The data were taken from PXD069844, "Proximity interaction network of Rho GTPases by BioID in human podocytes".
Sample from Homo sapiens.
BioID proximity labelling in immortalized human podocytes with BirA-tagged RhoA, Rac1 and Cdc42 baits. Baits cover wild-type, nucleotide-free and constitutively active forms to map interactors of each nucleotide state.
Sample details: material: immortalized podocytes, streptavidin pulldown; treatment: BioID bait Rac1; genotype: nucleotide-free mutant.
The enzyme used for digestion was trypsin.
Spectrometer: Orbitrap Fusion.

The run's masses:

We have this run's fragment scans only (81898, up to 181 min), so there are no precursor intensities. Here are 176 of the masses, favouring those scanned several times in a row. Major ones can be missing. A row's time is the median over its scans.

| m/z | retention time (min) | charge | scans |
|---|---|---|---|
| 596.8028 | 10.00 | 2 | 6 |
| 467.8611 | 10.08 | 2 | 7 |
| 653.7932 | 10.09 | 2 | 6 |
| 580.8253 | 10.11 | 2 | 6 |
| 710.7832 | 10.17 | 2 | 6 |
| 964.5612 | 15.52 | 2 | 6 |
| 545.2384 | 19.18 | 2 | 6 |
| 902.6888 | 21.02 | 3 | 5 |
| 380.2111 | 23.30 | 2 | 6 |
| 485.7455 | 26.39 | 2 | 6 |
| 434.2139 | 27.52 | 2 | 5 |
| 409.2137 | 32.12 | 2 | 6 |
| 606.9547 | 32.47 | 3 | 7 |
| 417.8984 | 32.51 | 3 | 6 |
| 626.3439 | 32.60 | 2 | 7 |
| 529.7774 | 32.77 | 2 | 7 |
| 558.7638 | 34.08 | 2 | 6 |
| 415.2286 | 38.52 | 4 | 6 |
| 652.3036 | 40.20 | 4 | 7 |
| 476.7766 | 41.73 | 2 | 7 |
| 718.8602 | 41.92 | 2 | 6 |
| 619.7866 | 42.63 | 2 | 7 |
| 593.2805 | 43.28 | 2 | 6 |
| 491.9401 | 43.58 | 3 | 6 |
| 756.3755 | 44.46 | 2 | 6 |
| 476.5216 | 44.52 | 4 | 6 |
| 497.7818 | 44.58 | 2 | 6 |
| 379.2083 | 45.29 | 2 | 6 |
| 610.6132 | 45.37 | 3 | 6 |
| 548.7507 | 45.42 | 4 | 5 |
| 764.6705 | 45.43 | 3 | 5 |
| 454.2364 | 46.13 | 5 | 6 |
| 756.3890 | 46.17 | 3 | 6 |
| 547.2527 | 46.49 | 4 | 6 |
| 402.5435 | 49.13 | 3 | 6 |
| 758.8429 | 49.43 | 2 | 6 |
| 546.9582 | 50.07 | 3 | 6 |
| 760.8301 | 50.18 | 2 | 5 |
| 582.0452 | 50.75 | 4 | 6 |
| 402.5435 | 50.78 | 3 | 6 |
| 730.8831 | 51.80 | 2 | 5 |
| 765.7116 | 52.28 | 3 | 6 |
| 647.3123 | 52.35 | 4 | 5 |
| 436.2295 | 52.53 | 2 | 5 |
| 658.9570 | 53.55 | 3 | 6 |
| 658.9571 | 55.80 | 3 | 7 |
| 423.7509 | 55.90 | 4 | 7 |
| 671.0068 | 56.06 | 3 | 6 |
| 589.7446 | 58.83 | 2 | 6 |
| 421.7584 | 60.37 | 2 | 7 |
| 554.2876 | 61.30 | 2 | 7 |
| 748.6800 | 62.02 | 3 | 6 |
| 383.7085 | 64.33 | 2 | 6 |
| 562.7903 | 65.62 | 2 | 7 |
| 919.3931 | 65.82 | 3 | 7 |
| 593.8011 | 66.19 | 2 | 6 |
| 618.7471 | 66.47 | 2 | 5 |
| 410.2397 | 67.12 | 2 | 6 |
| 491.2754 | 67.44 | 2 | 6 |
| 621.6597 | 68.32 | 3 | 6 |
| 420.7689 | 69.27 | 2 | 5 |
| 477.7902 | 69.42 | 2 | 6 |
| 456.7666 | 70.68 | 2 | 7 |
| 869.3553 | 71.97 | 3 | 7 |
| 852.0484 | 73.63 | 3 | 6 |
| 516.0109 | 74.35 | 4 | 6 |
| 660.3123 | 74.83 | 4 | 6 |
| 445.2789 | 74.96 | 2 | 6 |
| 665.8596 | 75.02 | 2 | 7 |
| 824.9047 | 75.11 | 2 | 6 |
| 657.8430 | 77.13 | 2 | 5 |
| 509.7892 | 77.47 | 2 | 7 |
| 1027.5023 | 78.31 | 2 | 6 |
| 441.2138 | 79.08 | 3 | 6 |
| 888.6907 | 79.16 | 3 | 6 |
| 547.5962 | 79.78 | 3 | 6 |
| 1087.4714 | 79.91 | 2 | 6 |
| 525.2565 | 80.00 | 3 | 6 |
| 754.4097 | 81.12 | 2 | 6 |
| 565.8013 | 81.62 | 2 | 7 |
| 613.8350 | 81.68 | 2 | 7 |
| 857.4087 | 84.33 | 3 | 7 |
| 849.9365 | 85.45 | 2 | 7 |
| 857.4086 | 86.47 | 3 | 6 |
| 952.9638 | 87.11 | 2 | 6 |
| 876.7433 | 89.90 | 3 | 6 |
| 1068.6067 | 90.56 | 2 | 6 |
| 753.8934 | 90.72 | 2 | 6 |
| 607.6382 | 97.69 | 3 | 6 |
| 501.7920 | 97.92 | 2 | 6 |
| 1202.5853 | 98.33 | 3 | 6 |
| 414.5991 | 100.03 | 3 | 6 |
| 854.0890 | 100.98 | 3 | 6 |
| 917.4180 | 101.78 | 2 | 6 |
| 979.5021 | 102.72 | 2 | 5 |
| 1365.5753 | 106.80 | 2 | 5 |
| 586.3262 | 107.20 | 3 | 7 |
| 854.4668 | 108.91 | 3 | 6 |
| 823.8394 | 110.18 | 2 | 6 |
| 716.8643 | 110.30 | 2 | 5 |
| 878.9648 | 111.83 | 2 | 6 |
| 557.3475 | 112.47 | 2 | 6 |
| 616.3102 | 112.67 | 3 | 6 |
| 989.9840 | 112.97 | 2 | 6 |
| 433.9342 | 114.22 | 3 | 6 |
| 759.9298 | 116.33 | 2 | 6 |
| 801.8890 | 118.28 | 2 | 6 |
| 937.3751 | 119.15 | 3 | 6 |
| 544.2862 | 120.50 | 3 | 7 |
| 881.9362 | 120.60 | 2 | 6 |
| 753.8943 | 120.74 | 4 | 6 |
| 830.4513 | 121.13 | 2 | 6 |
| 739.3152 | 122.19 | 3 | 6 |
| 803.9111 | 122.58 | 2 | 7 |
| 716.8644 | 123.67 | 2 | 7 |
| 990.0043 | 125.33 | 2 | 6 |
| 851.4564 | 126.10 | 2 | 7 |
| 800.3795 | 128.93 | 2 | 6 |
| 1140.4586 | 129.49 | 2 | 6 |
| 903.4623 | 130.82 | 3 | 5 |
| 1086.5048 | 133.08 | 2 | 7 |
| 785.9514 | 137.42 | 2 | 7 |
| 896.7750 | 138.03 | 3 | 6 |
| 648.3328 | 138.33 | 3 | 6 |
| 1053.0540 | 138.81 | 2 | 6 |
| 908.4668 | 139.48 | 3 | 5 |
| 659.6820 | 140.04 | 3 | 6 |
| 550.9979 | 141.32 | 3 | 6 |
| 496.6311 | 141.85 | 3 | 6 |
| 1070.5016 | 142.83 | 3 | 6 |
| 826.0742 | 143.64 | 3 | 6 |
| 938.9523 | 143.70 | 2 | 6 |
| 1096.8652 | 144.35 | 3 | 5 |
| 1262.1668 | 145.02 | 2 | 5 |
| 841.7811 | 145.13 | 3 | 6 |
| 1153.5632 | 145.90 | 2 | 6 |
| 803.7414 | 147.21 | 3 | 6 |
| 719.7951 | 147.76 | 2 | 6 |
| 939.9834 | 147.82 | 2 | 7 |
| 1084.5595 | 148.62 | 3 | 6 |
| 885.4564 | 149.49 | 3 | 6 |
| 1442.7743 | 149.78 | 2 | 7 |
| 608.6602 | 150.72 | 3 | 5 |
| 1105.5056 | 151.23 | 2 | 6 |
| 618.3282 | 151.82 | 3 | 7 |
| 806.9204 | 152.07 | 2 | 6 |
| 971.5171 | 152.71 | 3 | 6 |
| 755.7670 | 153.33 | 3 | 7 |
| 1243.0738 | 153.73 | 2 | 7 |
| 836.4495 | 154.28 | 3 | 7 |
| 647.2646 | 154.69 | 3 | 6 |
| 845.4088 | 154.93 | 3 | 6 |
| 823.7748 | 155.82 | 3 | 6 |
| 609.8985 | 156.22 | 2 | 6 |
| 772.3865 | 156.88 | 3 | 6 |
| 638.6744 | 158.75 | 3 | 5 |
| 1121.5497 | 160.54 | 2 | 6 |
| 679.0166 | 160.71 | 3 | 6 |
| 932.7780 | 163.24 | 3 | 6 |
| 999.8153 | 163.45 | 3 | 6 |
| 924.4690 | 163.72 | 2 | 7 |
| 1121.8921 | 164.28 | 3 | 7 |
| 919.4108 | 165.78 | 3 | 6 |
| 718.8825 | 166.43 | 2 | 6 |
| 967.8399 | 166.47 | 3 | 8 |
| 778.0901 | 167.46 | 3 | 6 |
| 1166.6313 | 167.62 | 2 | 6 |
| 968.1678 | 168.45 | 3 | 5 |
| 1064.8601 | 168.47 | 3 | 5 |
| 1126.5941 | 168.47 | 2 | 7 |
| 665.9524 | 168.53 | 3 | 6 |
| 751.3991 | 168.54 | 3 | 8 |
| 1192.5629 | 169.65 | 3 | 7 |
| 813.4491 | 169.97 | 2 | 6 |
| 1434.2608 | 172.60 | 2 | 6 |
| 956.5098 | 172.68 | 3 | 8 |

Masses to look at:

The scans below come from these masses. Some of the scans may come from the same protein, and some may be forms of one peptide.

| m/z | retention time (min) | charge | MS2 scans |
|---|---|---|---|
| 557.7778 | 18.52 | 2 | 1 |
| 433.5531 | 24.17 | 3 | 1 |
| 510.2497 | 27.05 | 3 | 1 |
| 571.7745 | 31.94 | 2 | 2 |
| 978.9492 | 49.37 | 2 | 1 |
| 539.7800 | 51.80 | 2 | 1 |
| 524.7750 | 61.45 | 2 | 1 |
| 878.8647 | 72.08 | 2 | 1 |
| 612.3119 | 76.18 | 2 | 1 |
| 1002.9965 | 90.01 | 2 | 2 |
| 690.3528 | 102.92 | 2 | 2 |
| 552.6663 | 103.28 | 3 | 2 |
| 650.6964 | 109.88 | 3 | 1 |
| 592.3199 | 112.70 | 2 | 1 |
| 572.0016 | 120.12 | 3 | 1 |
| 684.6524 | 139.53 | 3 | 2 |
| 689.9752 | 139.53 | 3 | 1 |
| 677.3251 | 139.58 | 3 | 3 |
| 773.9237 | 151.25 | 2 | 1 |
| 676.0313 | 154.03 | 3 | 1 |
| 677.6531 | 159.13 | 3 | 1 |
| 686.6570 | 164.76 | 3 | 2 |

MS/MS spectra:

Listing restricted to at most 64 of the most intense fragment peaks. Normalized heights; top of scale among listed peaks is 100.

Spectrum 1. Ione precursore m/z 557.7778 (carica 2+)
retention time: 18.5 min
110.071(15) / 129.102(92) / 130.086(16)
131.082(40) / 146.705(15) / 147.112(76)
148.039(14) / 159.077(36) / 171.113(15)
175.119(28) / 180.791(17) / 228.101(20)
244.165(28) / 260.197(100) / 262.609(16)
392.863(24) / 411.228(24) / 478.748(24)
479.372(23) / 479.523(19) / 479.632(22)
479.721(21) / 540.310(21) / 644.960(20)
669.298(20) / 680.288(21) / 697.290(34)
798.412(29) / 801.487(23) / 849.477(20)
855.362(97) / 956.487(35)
Fragment annotation: y1 (147.11) | y2 (260.20) | y7 (798.41) | y9 (956.49) | y9^2+ (478.75) | b2 (159.08) | b7 (669.30) | b9 (855.36) | y1-H2O (129.10) | y1-NH3 (130.09) | b3-H2O (228.10) | a2 (131.08) | Imm-H (110.07)
Peptide call: SASASHQADIK
Chance of being right: 0.99

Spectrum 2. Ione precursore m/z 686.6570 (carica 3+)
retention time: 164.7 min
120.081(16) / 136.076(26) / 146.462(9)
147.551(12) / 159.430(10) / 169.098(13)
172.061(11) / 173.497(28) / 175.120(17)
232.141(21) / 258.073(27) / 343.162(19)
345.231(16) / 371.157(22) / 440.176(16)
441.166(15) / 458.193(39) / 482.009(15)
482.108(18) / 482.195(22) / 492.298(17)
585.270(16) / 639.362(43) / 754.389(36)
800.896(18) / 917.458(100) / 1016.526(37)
Fragment annotation: y1 (175.12) | y2 (232.14) | y3 (345.23) | y4 (492.30) | y5 (639.36) | y6 (754.39) | y7 (917.46) | y8 (1016.53) | y15^2+ (800.90) | b2 (258.07) | b3 (371.16) | b4 (458.19) | b4-H2O (440.18) | b4-NH3 (441.17) | a3 (343.16) | internal-PA (169.10) | Imm-F (120.08) | Imm-Y (136.08)
Peptide call: (fo)-NDLSPASSGNAVYDFFIGR
Chance of being right: 0.85

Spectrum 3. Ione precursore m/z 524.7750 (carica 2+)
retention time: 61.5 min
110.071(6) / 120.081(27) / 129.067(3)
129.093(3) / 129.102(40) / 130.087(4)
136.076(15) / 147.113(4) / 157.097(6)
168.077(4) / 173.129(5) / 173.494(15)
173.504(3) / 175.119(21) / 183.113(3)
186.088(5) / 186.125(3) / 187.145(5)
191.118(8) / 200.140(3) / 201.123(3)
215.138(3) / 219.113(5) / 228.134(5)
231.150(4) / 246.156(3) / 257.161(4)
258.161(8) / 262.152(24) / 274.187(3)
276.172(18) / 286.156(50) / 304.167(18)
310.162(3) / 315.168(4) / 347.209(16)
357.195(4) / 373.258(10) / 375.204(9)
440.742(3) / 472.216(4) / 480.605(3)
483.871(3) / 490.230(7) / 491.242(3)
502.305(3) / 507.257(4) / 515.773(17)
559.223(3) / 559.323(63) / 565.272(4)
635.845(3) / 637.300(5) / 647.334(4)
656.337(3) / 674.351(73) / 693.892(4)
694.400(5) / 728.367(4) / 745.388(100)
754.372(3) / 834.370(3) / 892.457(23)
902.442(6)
Fragment annotation: y1 (175.12) | y2 (274.19) | y3 (373.26) | y4 (502.31) | y5 (559.32) | y6 (674.35) | y7 (745.39) | y8 (892.46) | b1 (157.10) | b2 (304.17) | b3 (375.20) | b4 (490.23) | y2-NH3 (257.16) | y6-H2O (656.34) | y7-NH3 (728.37) | b2-H2O (286.16) | b3-H2O (357.20) | b4-H2O (472.22) | a1 (129.10) | a2 (276.17) | a3 (347.21) | p-H2O^2+ (515.77) | internal-FA-CO (191.12) | internal-FA (219.11) | Imm-F (120.08)
Peptide call: (fo)-KFADGEVVR
Chance of being right: 0.55
Not ruled out: K(fo)FADGEVVR 0.30
These differ only in where the modification sits.

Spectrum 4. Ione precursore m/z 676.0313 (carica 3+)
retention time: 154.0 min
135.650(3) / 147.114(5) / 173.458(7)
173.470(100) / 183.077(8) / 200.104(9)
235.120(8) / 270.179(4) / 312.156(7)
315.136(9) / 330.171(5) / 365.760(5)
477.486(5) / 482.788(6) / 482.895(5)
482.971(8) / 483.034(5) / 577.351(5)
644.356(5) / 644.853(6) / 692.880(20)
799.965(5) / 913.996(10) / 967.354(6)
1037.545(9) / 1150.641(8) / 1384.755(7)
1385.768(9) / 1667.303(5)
Fragment annotation: y5 (577.35) | y9 (1037.55) | y10 (1150.64) | y11^2+ (644.36) | y12 (1384.76) | y12^2+ (692.88) | y16^2+ (914.00) | b2 (200.10) | b3 (315.14) | b2-NH3 (183.08) | internal-DIT-H2O (312.16) | internal-DIT (330.17) | y11^2+ isotope (644.85) | y12 isotope (1385.77)
Peptide call: AQDITLPHLC(cm)SVLLAFAR
Chance of being right: 0.90

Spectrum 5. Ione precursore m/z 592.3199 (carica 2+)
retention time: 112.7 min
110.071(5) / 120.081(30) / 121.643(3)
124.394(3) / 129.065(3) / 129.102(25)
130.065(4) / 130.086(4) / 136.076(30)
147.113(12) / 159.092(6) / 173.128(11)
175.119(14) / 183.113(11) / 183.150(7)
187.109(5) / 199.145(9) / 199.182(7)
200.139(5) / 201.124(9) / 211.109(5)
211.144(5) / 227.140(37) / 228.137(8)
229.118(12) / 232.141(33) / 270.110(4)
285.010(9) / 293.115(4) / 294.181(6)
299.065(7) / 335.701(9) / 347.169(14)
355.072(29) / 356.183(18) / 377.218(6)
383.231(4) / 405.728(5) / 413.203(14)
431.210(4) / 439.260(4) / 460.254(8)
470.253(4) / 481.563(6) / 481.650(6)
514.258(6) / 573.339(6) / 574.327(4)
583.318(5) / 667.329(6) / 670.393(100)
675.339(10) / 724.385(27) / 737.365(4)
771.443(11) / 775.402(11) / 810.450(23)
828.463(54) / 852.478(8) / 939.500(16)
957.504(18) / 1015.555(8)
Fragment annotation: y1 (175.12) | y2 (232.14) | y3 (347.17) | y4 (460.25) | y5 (573.34) | y6 (670.39) | y6^2+ (335.70) | y7 (771.44) | y8 (828.46) | y9 (957.50) | b2 (227.14) | b3 (356.18) | b4 (413.20) | b5 (514.26) | b7 (724.39) | y7-H2O^2+ (377.22) | y8-H2O (810.45) | y8-H2O^2+ (405.73) | y9-H2O (939.50) | y9-H2O^2+ (470.25) | a2 (199.15) | p-H2O^2+ (583.32) | internal-PL-CO (183.15) | internal-VE-CO (201.12) | internal-VE-H2O (211.11) | internal-PL (211.14) | internal-VE (229.12) | internal-PLID (439.26)
Peptide call: (fo)-VVEGTPLIDGR
Chance of being right: 0.85

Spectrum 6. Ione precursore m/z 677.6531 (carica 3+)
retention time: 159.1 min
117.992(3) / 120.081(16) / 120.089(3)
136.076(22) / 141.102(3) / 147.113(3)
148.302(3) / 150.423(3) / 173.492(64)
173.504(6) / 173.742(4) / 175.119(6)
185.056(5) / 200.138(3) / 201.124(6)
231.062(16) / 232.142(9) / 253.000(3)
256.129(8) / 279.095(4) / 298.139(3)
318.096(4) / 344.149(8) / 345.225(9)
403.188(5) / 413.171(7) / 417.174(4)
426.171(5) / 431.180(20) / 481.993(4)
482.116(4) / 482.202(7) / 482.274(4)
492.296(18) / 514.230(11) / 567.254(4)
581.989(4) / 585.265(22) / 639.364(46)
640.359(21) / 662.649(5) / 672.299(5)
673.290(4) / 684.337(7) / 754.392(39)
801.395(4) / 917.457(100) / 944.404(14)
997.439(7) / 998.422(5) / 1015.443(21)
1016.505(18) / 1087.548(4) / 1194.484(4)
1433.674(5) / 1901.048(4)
Relative to scan 2, this peptide measures about 27.01 Da lighter. Shared peaks include that scan's y1, y2, y3, y4, y5, y6, y7 and y8. Shifted by that mass: that scan's b2 to 231.06, b3 to 344.15, b4 to 431.18.
Fragment annotation: y1 (175.12) | y2 (232.14) | y3 (345.23) | y4 (492.30) | y5 (639.36) | y6 (754.39) | y7 (917.46) | y8 (1016.51) | y9 (1087.55) | b2 (231.06) | b3 (344.15) | b4 (431.18) | b10 (944.40) | b11 (1015.44) | b4-H2O (413.17) | b11-H2O (997.44) | b11-NH3 (998.42) | a4 (403.19) | internal-LS (201.12) | internal-SPA (256.13) | internal-YDF (426.17) | internal-PASSGN (514.23) | Imm-F (120.08) | Imm-Y (136.08)
Peptide call: N(deam)DLSPASSGNAVYDFFIGR
Chance of being right: 0.98

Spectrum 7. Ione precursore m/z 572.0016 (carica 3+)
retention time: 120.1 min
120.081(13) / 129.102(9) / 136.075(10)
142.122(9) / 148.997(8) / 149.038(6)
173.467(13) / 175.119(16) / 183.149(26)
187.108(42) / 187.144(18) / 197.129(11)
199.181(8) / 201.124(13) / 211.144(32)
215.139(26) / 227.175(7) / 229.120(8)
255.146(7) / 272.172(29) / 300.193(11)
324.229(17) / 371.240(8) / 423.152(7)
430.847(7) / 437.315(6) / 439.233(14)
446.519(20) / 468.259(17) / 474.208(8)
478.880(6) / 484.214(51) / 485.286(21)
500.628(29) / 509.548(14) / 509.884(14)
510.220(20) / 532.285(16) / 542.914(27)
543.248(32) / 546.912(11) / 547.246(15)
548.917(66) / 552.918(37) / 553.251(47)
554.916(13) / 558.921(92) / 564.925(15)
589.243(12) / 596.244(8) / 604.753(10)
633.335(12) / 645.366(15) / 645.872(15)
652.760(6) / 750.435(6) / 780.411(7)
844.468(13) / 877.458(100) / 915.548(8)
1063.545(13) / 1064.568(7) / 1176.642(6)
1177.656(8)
Fragment annotation: y1 (175.12) | y6 (633.34) | y7 (780.41) | y8 (877.46) | y8^2+ (439.23) | y9 (1063.55) | y9^2+ (532.29) | y10 (1176.64) | y11^2+ (645.37) | y13^2+ (750.44) | y13^3+ (500.63) | b2 (215.14) | b2-H2O (197.13) | a2 (187.14) | internal-PLI (324.23) | internal-PLIL (437.32) | Imm-F (120.08) | y11^2+ isotope (645.87)
Peptide call: LTPLILK(cm)PFGNSISR
Chance of being right: 0.75

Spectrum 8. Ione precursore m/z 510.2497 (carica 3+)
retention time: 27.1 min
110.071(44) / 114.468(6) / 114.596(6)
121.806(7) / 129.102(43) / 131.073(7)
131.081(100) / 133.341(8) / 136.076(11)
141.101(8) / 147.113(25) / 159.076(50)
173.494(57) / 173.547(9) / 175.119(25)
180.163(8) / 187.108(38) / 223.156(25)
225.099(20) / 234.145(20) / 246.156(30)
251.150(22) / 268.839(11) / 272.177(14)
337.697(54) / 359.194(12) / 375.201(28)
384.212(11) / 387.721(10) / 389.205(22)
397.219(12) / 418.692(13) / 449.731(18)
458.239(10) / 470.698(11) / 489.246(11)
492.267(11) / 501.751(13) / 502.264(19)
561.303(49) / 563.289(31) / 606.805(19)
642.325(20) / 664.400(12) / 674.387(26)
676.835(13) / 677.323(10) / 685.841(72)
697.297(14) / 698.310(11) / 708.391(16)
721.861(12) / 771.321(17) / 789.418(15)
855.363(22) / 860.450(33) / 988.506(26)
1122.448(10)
Relative to scan 1, the neutral mass is about 414.19 Da heavier. The peaks in common include that scan's b2 and b9. Shifted by that mass, divided by the ion's charge: that scan's y1 to 561.30 (y4 here), y2 to 674.39 (y5 here), y9^2+ to 685.84 (y12^2+ here).
Fragment annotation: y1 (175.12) | y2 (246.16) | y3 (375.20) | y4 (561.30) | y5 (674.39) | y5^2+ (337.70) | y6 (789.42) | y7 (860.45) | y8 (988.51) | y9^2+ (563.29) | y10^2+ (606.81) | y11^2+ (642.33) | y12^2+ (685.84) | b2 (159.08) | b9 (855.36) | y12-H2O^2+ (676.84) | y12-NH3^2+ (677.32) | a2 (131.08) | internal-SH (225.10) | Imm-H (110.07)
Peptide call: SASASHQADIK(cm)EAR
Chance of being right: 0.75

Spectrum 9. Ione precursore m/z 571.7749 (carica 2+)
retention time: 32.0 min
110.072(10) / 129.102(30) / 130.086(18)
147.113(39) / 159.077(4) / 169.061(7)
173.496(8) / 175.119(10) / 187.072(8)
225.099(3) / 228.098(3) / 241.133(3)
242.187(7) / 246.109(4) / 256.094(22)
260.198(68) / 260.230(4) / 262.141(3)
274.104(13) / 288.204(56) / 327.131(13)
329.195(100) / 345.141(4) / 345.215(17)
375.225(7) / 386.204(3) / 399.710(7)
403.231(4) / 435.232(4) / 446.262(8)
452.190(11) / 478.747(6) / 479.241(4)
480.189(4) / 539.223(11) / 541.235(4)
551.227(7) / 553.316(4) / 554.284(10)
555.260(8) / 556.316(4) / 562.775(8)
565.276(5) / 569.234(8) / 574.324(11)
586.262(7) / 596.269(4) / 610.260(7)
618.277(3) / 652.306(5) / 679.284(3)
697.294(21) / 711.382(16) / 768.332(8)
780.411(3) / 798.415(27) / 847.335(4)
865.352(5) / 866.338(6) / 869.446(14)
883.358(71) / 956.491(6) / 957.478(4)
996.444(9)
Against scan 1, this peptide measures about 27.99 Da heavier. The peaks in common include scan 1's y1, y2, y7, y9 and y9^2+. Shifted by that mass: scan 1's b2 to 187.07, b7 to 697.29, b9 to 883.36.
Fragment annotation: y1 (147.11) | y2 (260.20) | y3 (375.23) | y4 (446.26) | y5 (574.32) | y6 (711.38) | y7 (798.42) | y7^2+ (399.71) | y8 (869.45) | y8^2+ (435.23) | y9 (956.49) | y9^2+ (478.75) | b2 (187.07) | b3 (274.10) | b4 (345.14) | b6 (569.23) | b7 (697.29) | b8 (768.33) | b9 (883.36) | b10 (996.44) | y1-H2O (129.10) | y1-NH3 (130.09) | y2-H2O (242.19) | y5-H2O (556.32) | y7-H2O (780.41) | b2-H2O (169.06) | b3-H2O (256.09) | b4-H2O (327.13) | b6-H2O (551.23) | b7-H2O (679.28) | b9-H2O (865.35) | b9-NH3 (866.34) | a2 (159.08) | a3 (246.11) | a6 (541.24) | p-H2O^2+ (562.78) | internal-SH (225.10) | internal-HQAD (452.19) | Imm-H (110.07)
Peptide call: (fo)-SASASHQADIK
Chance of being right: 0.85

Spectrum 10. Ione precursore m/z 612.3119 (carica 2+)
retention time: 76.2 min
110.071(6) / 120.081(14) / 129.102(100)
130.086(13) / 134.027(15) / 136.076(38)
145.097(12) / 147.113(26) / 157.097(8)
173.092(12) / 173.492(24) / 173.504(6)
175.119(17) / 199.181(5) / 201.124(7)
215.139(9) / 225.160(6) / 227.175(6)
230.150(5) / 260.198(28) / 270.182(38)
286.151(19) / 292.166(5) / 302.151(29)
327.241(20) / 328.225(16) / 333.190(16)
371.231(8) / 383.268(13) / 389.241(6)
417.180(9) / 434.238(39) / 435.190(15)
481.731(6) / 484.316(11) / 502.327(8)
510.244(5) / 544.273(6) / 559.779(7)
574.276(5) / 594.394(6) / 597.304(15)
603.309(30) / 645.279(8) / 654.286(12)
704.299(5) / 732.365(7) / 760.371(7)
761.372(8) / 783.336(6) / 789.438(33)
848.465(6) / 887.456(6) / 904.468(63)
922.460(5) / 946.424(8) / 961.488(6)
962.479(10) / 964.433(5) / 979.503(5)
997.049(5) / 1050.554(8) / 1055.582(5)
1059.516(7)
Fragment annotation: y1 (147.11) | y2 (260.20) | y3 (389.24) | y4 (502.33) | y7 (789.44) | y8 (904.47) | b3 (435.19) | b8 (964.43) | y1-H2O (129.10) | y1-NH3 (130.09) | y3-H2O (371.23) | y4-H2O (484.32) | b2-H2O (302.15) | b3-H2O (417.18) | b6-H2O (704.30) | b8-H2O (946.42) | b9-H2O (1059.52) | a2 (292.17) | p-H2O^2+ (603.31) | Imm-Y (136.08)
Peptide call: (fo)-YKDGTELELK
Chance of being right: 0.90

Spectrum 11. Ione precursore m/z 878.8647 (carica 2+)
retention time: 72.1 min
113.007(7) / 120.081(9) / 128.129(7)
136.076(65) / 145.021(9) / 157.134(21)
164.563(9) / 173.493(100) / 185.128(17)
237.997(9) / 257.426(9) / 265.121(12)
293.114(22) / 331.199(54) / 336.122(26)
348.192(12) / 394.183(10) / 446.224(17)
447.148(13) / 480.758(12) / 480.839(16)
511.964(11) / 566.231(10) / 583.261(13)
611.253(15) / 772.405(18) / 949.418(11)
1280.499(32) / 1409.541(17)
Fragment annotation: y3 (331.20) | y4 (446.22) | y11 (1280.50) | y12 (1409.54) | b2 (185.13) | b3 (348.19) | a2 (157.13) | internal-YE (293.11) | Imm-Y (136.08)
Peptide call: ALYESDENC(cm)EVDPSK
Chance of being right: 0.90

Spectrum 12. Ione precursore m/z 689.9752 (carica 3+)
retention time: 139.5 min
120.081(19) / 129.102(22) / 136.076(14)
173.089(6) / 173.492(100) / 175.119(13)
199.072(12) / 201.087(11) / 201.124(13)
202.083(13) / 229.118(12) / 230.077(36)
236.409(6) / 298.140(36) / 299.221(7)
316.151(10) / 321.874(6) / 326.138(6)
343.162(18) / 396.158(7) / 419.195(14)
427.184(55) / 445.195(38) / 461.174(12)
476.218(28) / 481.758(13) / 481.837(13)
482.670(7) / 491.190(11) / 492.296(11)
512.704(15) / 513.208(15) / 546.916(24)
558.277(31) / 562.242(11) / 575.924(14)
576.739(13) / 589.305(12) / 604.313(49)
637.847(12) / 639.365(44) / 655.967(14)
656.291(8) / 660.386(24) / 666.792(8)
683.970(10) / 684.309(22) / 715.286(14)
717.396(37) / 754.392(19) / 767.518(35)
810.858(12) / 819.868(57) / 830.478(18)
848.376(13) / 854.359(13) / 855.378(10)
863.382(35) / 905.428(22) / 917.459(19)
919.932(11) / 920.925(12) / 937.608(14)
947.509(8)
Fragment annotation: none
Peptide call: none found

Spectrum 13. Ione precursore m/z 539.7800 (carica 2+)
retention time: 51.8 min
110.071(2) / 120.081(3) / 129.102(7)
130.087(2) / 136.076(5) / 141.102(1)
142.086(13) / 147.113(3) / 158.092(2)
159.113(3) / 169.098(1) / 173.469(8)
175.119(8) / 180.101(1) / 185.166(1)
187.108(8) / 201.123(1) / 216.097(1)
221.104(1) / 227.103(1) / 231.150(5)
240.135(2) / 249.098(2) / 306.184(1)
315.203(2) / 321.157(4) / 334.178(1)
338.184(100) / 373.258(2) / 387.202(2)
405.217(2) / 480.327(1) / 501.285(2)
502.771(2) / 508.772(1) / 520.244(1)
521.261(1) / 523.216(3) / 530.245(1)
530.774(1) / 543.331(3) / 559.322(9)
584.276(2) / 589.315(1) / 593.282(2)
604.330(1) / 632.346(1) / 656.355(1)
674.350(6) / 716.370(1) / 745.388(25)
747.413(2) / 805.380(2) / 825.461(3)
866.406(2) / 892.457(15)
Fragment annotation: y1 (175.12) | y3 (373.26) | y5 (559.32) | y6 (674.35) | y7 (745.39) | y8 (892.46) | b2 (334.18) | b3 (405.22) | b4 (520.24) | b7 (805.38) | y1-NH3 (158.09) | b3-H2O (387.20) | a1 (159.11) | a2 (306.18) | p-H2O^2+ (530.77) | Imm-F (120.08)
Peptide call: K(cm)FADGEVVR
Chance of being right: 0.75

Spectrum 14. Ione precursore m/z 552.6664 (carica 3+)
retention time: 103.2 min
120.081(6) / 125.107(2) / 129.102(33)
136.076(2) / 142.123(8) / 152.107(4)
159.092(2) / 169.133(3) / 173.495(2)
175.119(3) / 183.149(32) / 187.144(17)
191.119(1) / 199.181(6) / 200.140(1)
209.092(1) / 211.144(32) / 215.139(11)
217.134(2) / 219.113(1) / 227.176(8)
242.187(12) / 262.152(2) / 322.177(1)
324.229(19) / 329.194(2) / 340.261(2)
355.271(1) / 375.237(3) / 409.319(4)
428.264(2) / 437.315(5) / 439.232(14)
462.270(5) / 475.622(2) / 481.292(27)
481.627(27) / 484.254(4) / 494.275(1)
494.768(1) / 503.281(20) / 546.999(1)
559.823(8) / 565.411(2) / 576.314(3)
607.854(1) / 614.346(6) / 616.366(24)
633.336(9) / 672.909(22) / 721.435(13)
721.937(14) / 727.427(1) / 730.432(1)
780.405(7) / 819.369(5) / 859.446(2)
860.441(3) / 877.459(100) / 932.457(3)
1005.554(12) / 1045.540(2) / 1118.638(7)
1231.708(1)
Fragment annotation: y1 (175.12) | y2 (262.15) | y3 (375.24) | y4 (462.27) | y5 (576.31) | y6 (633.34) | y7 (780.41) | y8 (877.46) | y8^2+ (439.23) | y9 (1005.55) | y9^2+ (503.28) | y10 (1118.64) | y10^2+ (559.82) | y11^2+ (616.37) | y12^2+ (672.91) | y13^2+ (721.44) | y13^3+ (481.29) | b2 (215.14) | y8-H2O (859.45) | y9-H2O^2+ (494.28) | y9-NH3^2+ (494.77) | y11-NH3^2+ (607.85) | a2 (187.14) | p-NH3^3+ (547.00) | internal-PL-CO (183.15) | internal-LI-CO (199.18) | internal-PL (211.14) | internal-LI (227.18) | internal-LK (242.19) | internal-PLI (324.23) | internal-LIL (340.26) | internal-ILK (355.27) | internal-PLIL (437.32) | internal-PLILK (565.41) | Imm-F (120.08) | y13^3+ isotope (481.63) | y13^2+ isotope (721.94)
Peptide call: LTPLILKPFGNSISR
Chance of being right: 0.99

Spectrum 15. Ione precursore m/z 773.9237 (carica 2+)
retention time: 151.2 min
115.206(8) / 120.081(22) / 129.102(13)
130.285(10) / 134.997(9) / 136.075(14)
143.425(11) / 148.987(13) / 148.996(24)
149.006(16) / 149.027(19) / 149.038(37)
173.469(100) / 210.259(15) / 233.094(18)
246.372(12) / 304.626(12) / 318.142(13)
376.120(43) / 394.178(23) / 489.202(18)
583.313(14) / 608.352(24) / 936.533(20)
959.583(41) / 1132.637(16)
Fragment annotation: y9 (959.58) | b3 (376.12) | b4 (489.20) | y1-H2O (129.10) | a2 (233.09)
Peptide call: C(cm)VDLVVSELATVIK
Chance of being right: 0.60

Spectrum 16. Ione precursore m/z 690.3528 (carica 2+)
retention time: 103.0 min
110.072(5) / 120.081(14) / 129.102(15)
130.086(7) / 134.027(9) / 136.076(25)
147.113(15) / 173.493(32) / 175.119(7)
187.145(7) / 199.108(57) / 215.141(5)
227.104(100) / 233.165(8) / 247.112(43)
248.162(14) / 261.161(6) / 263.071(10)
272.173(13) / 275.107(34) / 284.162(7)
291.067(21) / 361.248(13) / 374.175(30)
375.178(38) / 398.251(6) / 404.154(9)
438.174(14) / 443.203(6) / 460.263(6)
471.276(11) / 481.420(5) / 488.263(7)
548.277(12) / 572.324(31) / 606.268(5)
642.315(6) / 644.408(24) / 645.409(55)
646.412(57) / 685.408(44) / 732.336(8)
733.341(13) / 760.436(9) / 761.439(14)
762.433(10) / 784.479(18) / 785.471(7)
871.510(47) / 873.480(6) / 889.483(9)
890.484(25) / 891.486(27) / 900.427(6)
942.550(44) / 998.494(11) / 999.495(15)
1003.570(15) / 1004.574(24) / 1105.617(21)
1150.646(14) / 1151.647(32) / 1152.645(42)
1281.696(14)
Fragment annotation: y1 (175.12) | y2 (272.17) | y4 (471.28) | y5 (572.32) | y6 (685.41) | y7 (784.48) | y8 (871.51) | y9 (942.55) | y10 (1105.62) | b2 (275.11) | b3 (438.17) | a1 (134.03) | a2 (247.11) | Imm-Y (136.08)
Peptide call: C(cm)LYASVLTAQPR
Chance of being right: 0.99

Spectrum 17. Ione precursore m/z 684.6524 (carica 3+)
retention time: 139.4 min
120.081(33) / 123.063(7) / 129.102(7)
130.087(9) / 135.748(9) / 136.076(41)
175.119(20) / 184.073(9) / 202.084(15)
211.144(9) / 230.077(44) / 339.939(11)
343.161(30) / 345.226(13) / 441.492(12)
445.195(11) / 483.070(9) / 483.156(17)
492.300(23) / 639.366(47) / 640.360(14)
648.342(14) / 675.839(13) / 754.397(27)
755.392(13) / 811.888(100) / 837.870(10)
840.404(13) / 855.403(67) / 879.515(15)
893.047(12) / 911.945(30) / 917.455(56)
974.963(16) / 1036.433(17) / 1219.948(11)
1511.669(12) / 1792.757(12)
Fragment annotation: none
Peptide call: no peptide assigned

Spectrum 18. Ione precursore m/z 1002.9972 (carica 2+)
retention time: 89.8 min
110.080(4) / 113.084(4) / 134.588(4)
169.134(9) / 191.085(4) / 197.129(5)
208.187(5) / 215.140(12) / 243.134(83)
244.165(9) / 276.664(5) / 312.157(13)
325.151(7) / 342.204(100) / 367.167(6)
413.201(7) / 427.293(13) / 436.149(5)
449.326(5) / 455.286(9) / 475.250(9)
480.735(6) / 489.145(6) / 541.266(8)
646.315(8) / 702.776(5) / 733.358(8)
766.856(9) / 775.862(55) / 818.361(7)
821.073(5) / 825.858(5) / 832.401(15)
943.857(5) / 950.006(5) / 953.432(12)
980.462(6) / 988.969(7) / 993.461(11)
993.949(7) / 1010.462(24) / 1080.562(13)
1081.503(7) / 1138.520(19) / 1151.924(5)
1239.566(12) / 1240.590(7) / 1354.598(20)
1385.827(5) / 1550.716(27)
Fragment annotation: y2 (244.17) | y5 (475.25) | y7 (646.32) | y8 (733.36) | y10 (953.43) | y11 (1010.46) | y12 (1081.50) | y13 (1138.52) | y14 (1239.57) | y15 (1354.60) | y17 (1550.72) | y17^2+ (775.86) | y18^2+ (832.40) | b2 (243.13) | b3 (342.20) | b4 (455.29) | y17-H2O^2+ (766.86) | a2 (215.14) | a4 (427.29) | internal-PV-CO (169.13) | internal-PV (197.13) | internal-PVD (312.16) | internal-PVDTGA (541.27)
Peptide call: IEVLPVDTGAGGYSGNSGSPK
Chance of being right: 0.99

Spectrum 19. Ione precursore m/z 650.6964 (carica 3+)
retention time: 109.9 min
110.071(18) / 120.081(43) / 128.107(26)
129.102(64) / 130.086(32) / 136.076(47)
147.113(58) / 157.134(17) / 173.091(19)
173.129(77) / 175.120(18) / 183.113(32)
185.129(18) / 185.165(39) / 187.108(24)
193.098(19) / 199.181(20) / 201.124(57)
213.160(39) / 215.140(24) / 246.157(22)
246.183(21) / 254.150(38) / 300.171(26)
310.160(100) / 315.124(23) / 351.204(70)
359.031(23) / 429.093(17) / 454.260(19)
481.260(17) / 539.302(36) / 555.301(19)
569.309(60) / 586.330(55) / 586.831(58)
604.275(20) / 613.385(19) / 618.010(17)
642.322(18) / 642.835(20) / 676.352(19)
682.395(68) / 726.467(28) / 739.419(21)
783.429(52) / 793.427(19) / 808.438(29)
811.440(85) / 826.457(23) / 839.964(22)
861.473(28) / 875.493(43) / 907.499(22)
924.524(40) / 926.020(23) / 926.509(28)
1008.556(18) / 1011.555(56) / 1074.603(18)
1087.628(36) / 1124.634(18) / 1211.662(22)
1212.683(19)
Fragment annotation: y1 (147.11) | y2 (246.18) | y5 (569.31) | y6 (682.40) | y7 (811.44) | y8 (924.52) | y9 (1011.56) | y10 (1124.63) | y11 (1211.66) | y12^2+ (783.43) | y13^2+ (839.96) | y14^2+ (875.49) | y15^2+ (926.02) | b2 (201.12) | b5 (739.42) | b6 (826.46) | y1-H2O (129.10) | y1-NH3 (130.09) | y7-H2O (793.43) | y8-NH3 (907.50) | y8-NH3^2+ (454.26) | b2-H2O (183.11) | b3-H2O (254.15) | b6-H2O (808.44) | b8-H2O (1008.56) | a2 (173.13) | internal-AI-CO (157.13) | internal-AI (185.13) | internal-AIK(bio) (539.30) | internal-IK(bio)S (555.30) | Imm-H (110.07)
Peptide call: VTAIK(bio)SLSIEIGHEVK
Chance of being right: 0.90

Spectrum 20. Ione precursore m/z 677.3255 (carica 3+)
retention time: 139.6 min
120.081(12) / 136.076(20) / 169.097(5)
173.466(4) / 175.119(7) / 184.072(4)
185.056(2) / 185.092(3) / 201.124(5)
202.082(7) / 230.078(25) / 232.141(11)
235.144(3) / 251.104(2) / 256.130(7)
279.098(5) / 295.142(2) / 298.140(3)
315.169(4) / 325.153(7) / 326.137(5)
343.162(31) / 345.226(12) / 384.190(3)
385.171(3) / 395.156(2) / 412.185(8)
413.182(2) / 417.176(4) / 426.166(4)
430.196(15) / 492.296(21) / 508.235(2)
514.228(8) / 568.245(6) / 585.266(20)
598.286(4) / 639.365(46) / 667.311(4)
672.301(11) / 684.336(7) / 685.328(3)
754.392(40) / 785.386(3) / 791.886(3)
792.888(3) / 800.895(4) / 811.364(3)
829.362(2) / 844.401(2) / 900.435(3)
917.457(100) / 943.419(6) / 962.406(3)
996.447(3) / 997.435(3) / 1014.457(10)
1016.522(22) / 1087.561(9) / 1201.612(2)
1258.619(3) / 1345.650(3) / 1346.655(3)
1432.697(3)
Against scan 6, this peptide measures about 0.98 Da lighter. Recurring here: scan 6's y2, y3, y4, y5, y6, y7, y8 and y9. Shifted by that mass: that scan's b2 to 230.08, b3 to 343.16, b4 to 430.20, b10 to 943.42, b11 to 1014.46.
Fragment annotation: y1 (175.12) | y2 (232.14) | y3 (345.23) | y4 (492.30) | y5 (639.37) | y6 (754.39) | y7 (917.46) | y8 (1016.52) | y9 (1087.56) | y10 (1201.61) | y11 (1258.62) | y12 (1345.65) | y13 (1432.70) | y15^2+ (800.90) | y16^2+ (844.40) | b2 (230.08) | b3 (343.16) | b4 (430.20) | b6 (598.29) | b7 (685.33) | b9 (829.36) | b10 (943.42) | b11 (1014.46) | y7-NH3 (900.44) | y15-H2O^2+ (791.89) | b3-H2O (325.15) | b3-NH3 (326.14) | b4-H2O (412.19) | b7-H2O (667.31) | b9-H2O (811.36) | b11-H2O (996.45) | b11-NH3 (997.44) | a2 (202.08) | a3 (315.17) | internal-PA (169.10) | internal-SP (185.09) | internal-LS (201.12) | internal-YD-CO (251.10) | internal-SPA (256.13) | internal-YD (279.10) | internal-YDF (426.17) | internal-PASSGN (514.23) | Imm-F (120.08) | Imm-Y (136.08) | y12 isotope (1346.66)
Peptide call: NDLSPASSGNAVYDFFIGR
Chance of being right: 0.99

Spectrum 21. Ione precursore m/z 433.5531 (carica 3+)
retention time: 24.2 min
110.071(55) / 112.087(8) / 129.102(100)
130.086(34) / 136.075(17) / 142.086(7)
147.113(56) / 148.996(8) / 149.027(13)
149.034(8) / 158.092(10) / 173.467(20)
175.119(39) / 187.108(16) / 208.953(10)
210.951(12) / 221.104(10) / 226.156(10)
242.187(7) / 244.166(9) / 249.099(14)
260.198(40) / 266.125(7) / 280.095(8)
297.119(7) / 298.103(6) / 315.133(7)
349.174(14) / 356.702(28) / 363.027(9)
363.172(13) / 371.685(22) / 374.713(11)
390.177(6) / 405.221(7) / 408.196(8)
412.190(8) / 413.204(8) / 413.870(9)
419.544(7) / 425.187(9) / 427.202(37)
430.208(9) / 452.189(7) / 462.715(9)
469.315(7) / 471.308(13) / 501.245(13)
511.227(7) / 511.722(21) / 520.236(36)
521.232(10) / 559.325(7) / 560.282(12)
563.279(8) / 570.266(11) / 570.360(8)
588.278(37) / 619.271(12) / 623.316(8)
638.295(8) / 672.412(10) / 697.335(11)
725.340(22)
Fragment annotation: y1 (147.11) | y2 (260.20) | b4 (430.21) | b5 (501.25) | b6 (588.28) | b7 (725.34) | b7^2+ (363.17) | b8^2+ (427.20) | b9^2+ (462.72) | b10^2+ (520.24) | y1-H2O (129.10) | y1-NH3 (130.09) | y2-H2O (242.19) | b6-H2O (570.27) | b10-H2O^2+ (511.23) | b10-NH3^2+ (511.72) | a6 (560.28) | internal-HQ (266.13) | internal-QAD (315.13) | internal-HQAD (452.19) | Imm-H (110.07) | Imm-R-NH3 (112.09)
Peptide call: (fo)-RSASASHQADIK
Chance of being right: 0.40
Not ruled out: RSAS(fo)ASHQADIK 0.25; RS(fo)ASASHQADIK 0.20
These differ only in where the modification sits.

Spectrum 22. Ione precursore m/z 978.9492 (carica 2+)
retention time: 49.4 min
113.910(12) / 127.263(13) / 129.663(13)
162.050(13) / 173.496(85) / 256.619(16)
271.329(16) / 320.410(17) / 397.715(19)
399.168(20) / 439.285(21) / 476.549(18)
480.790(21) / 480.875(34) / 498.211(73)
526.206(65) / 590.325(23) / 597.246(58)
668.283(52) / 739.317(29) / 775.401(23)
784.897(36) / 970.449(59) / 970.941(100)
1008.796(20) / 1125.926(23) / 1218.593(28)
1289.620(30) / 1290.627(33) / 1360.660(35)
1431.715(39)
Fragment annotation: y5 (590.33) | y7 (775.40) | y11 (1218.59) | y12 (1289.62) | y13 (1360.66) | y14 (1431.72) | b4 (526.21) | b5 (597.25) | b6 (668.28) | b7 (739.32) | a4 (498.21) | p-NH3^2+ (970.45) | y12 isotope (1290.63)
Peptide call: (pyro)-QYNHAAANQNSNATSNIR
Chance of being right: 0.90

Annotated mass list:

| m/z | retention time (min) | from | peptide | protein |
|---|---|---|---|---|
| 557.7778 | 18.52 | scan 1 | SASASHQADIK | LBR |
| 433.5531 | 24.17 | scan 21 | (fo)-RSASASHQADIK (site uncertain) | LBR |
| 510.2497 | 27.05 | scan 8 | SASASHQADIK(cm)EAR (uncertain) | LBR, if the peptide is right |
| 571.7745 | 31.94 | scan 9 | (fo)-SASASHQADIK | LBR |
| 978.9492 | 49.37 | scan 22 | (pyro)-QYNHAAANQNSNATSNIR | USP6NL |
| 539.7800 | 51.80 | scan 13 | K(cm)FADGEVVR (uncertain) | LBR, if the peptide is right |
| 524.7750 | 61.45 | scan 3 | (fo)-KFADGEVVR (site uncertain) | LBR |
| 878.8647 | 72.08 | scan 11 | ALYESDENC(cm)EVDPSK | RASAL2 (or a close relative) |
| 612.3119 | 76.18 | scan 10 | (fo)-YKDGTELELK | LBR |
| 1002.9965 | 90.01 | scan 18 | IEVLPVDTGAGGYSGNSGSPK | USP6NL |
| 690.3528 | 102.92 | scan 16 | C(cm)LYASVLTAQPR | EEF2 |
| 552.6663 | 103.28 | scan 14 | LTPLILKPFGNSISR | LBR |
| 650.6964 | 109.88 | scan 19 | VTAIK(bio)SLSIEIGHEVK | BET1 |
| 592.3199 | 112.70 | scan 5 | (fo)-VVEGTPLIDGR | LBR |
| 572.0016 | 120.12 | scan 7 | LTPLILK(cm)PFGNSISR (uncertain) | LBR, if the peptide is right |
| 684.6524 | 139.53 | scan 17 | unknown | - |
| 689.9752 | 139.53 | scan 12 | unknown | - |
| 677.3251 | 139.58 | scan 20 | NDLSPASSGNAVYDFFIGR | LBR |
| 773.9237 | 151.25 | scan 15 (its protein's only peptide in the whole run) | C(cm)VDLVVSELATVIK (uncertain) | DNM2, if the peptide is right (rests on one peptide) |
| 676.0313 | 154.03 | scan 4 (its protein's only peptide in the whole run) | AQDITLPHLC(cm)SVLLAFAR | TBRG4 (rests on one peptide) |
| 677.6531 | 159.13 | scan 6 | N(deam)DLSPASSGNAVYDFFIGR | LBR |
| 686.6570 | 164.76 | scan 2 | (fo)-NDLSPASSGNAVYDFFIGR | LBR |

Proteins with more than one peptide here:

- Scans 1, 2, 3, 5, 6, 9, 10, 14, 20 and 21: 7 peptides of Delta(14)-sterol reductase LBR (LBR, Q14739). These scans cover residues 5-13, 41-50, 96-107, 117-131, 280-290 and 354-372 of its 615 residues. Scans 7, 8 and 13 may belong here too.
- Scans 18 and 22: 2 peptides of USP6 N-terminal-like protein (USP6NL, Q92738). These scans cover residues 463-480 and 698-718 of its 828 residues.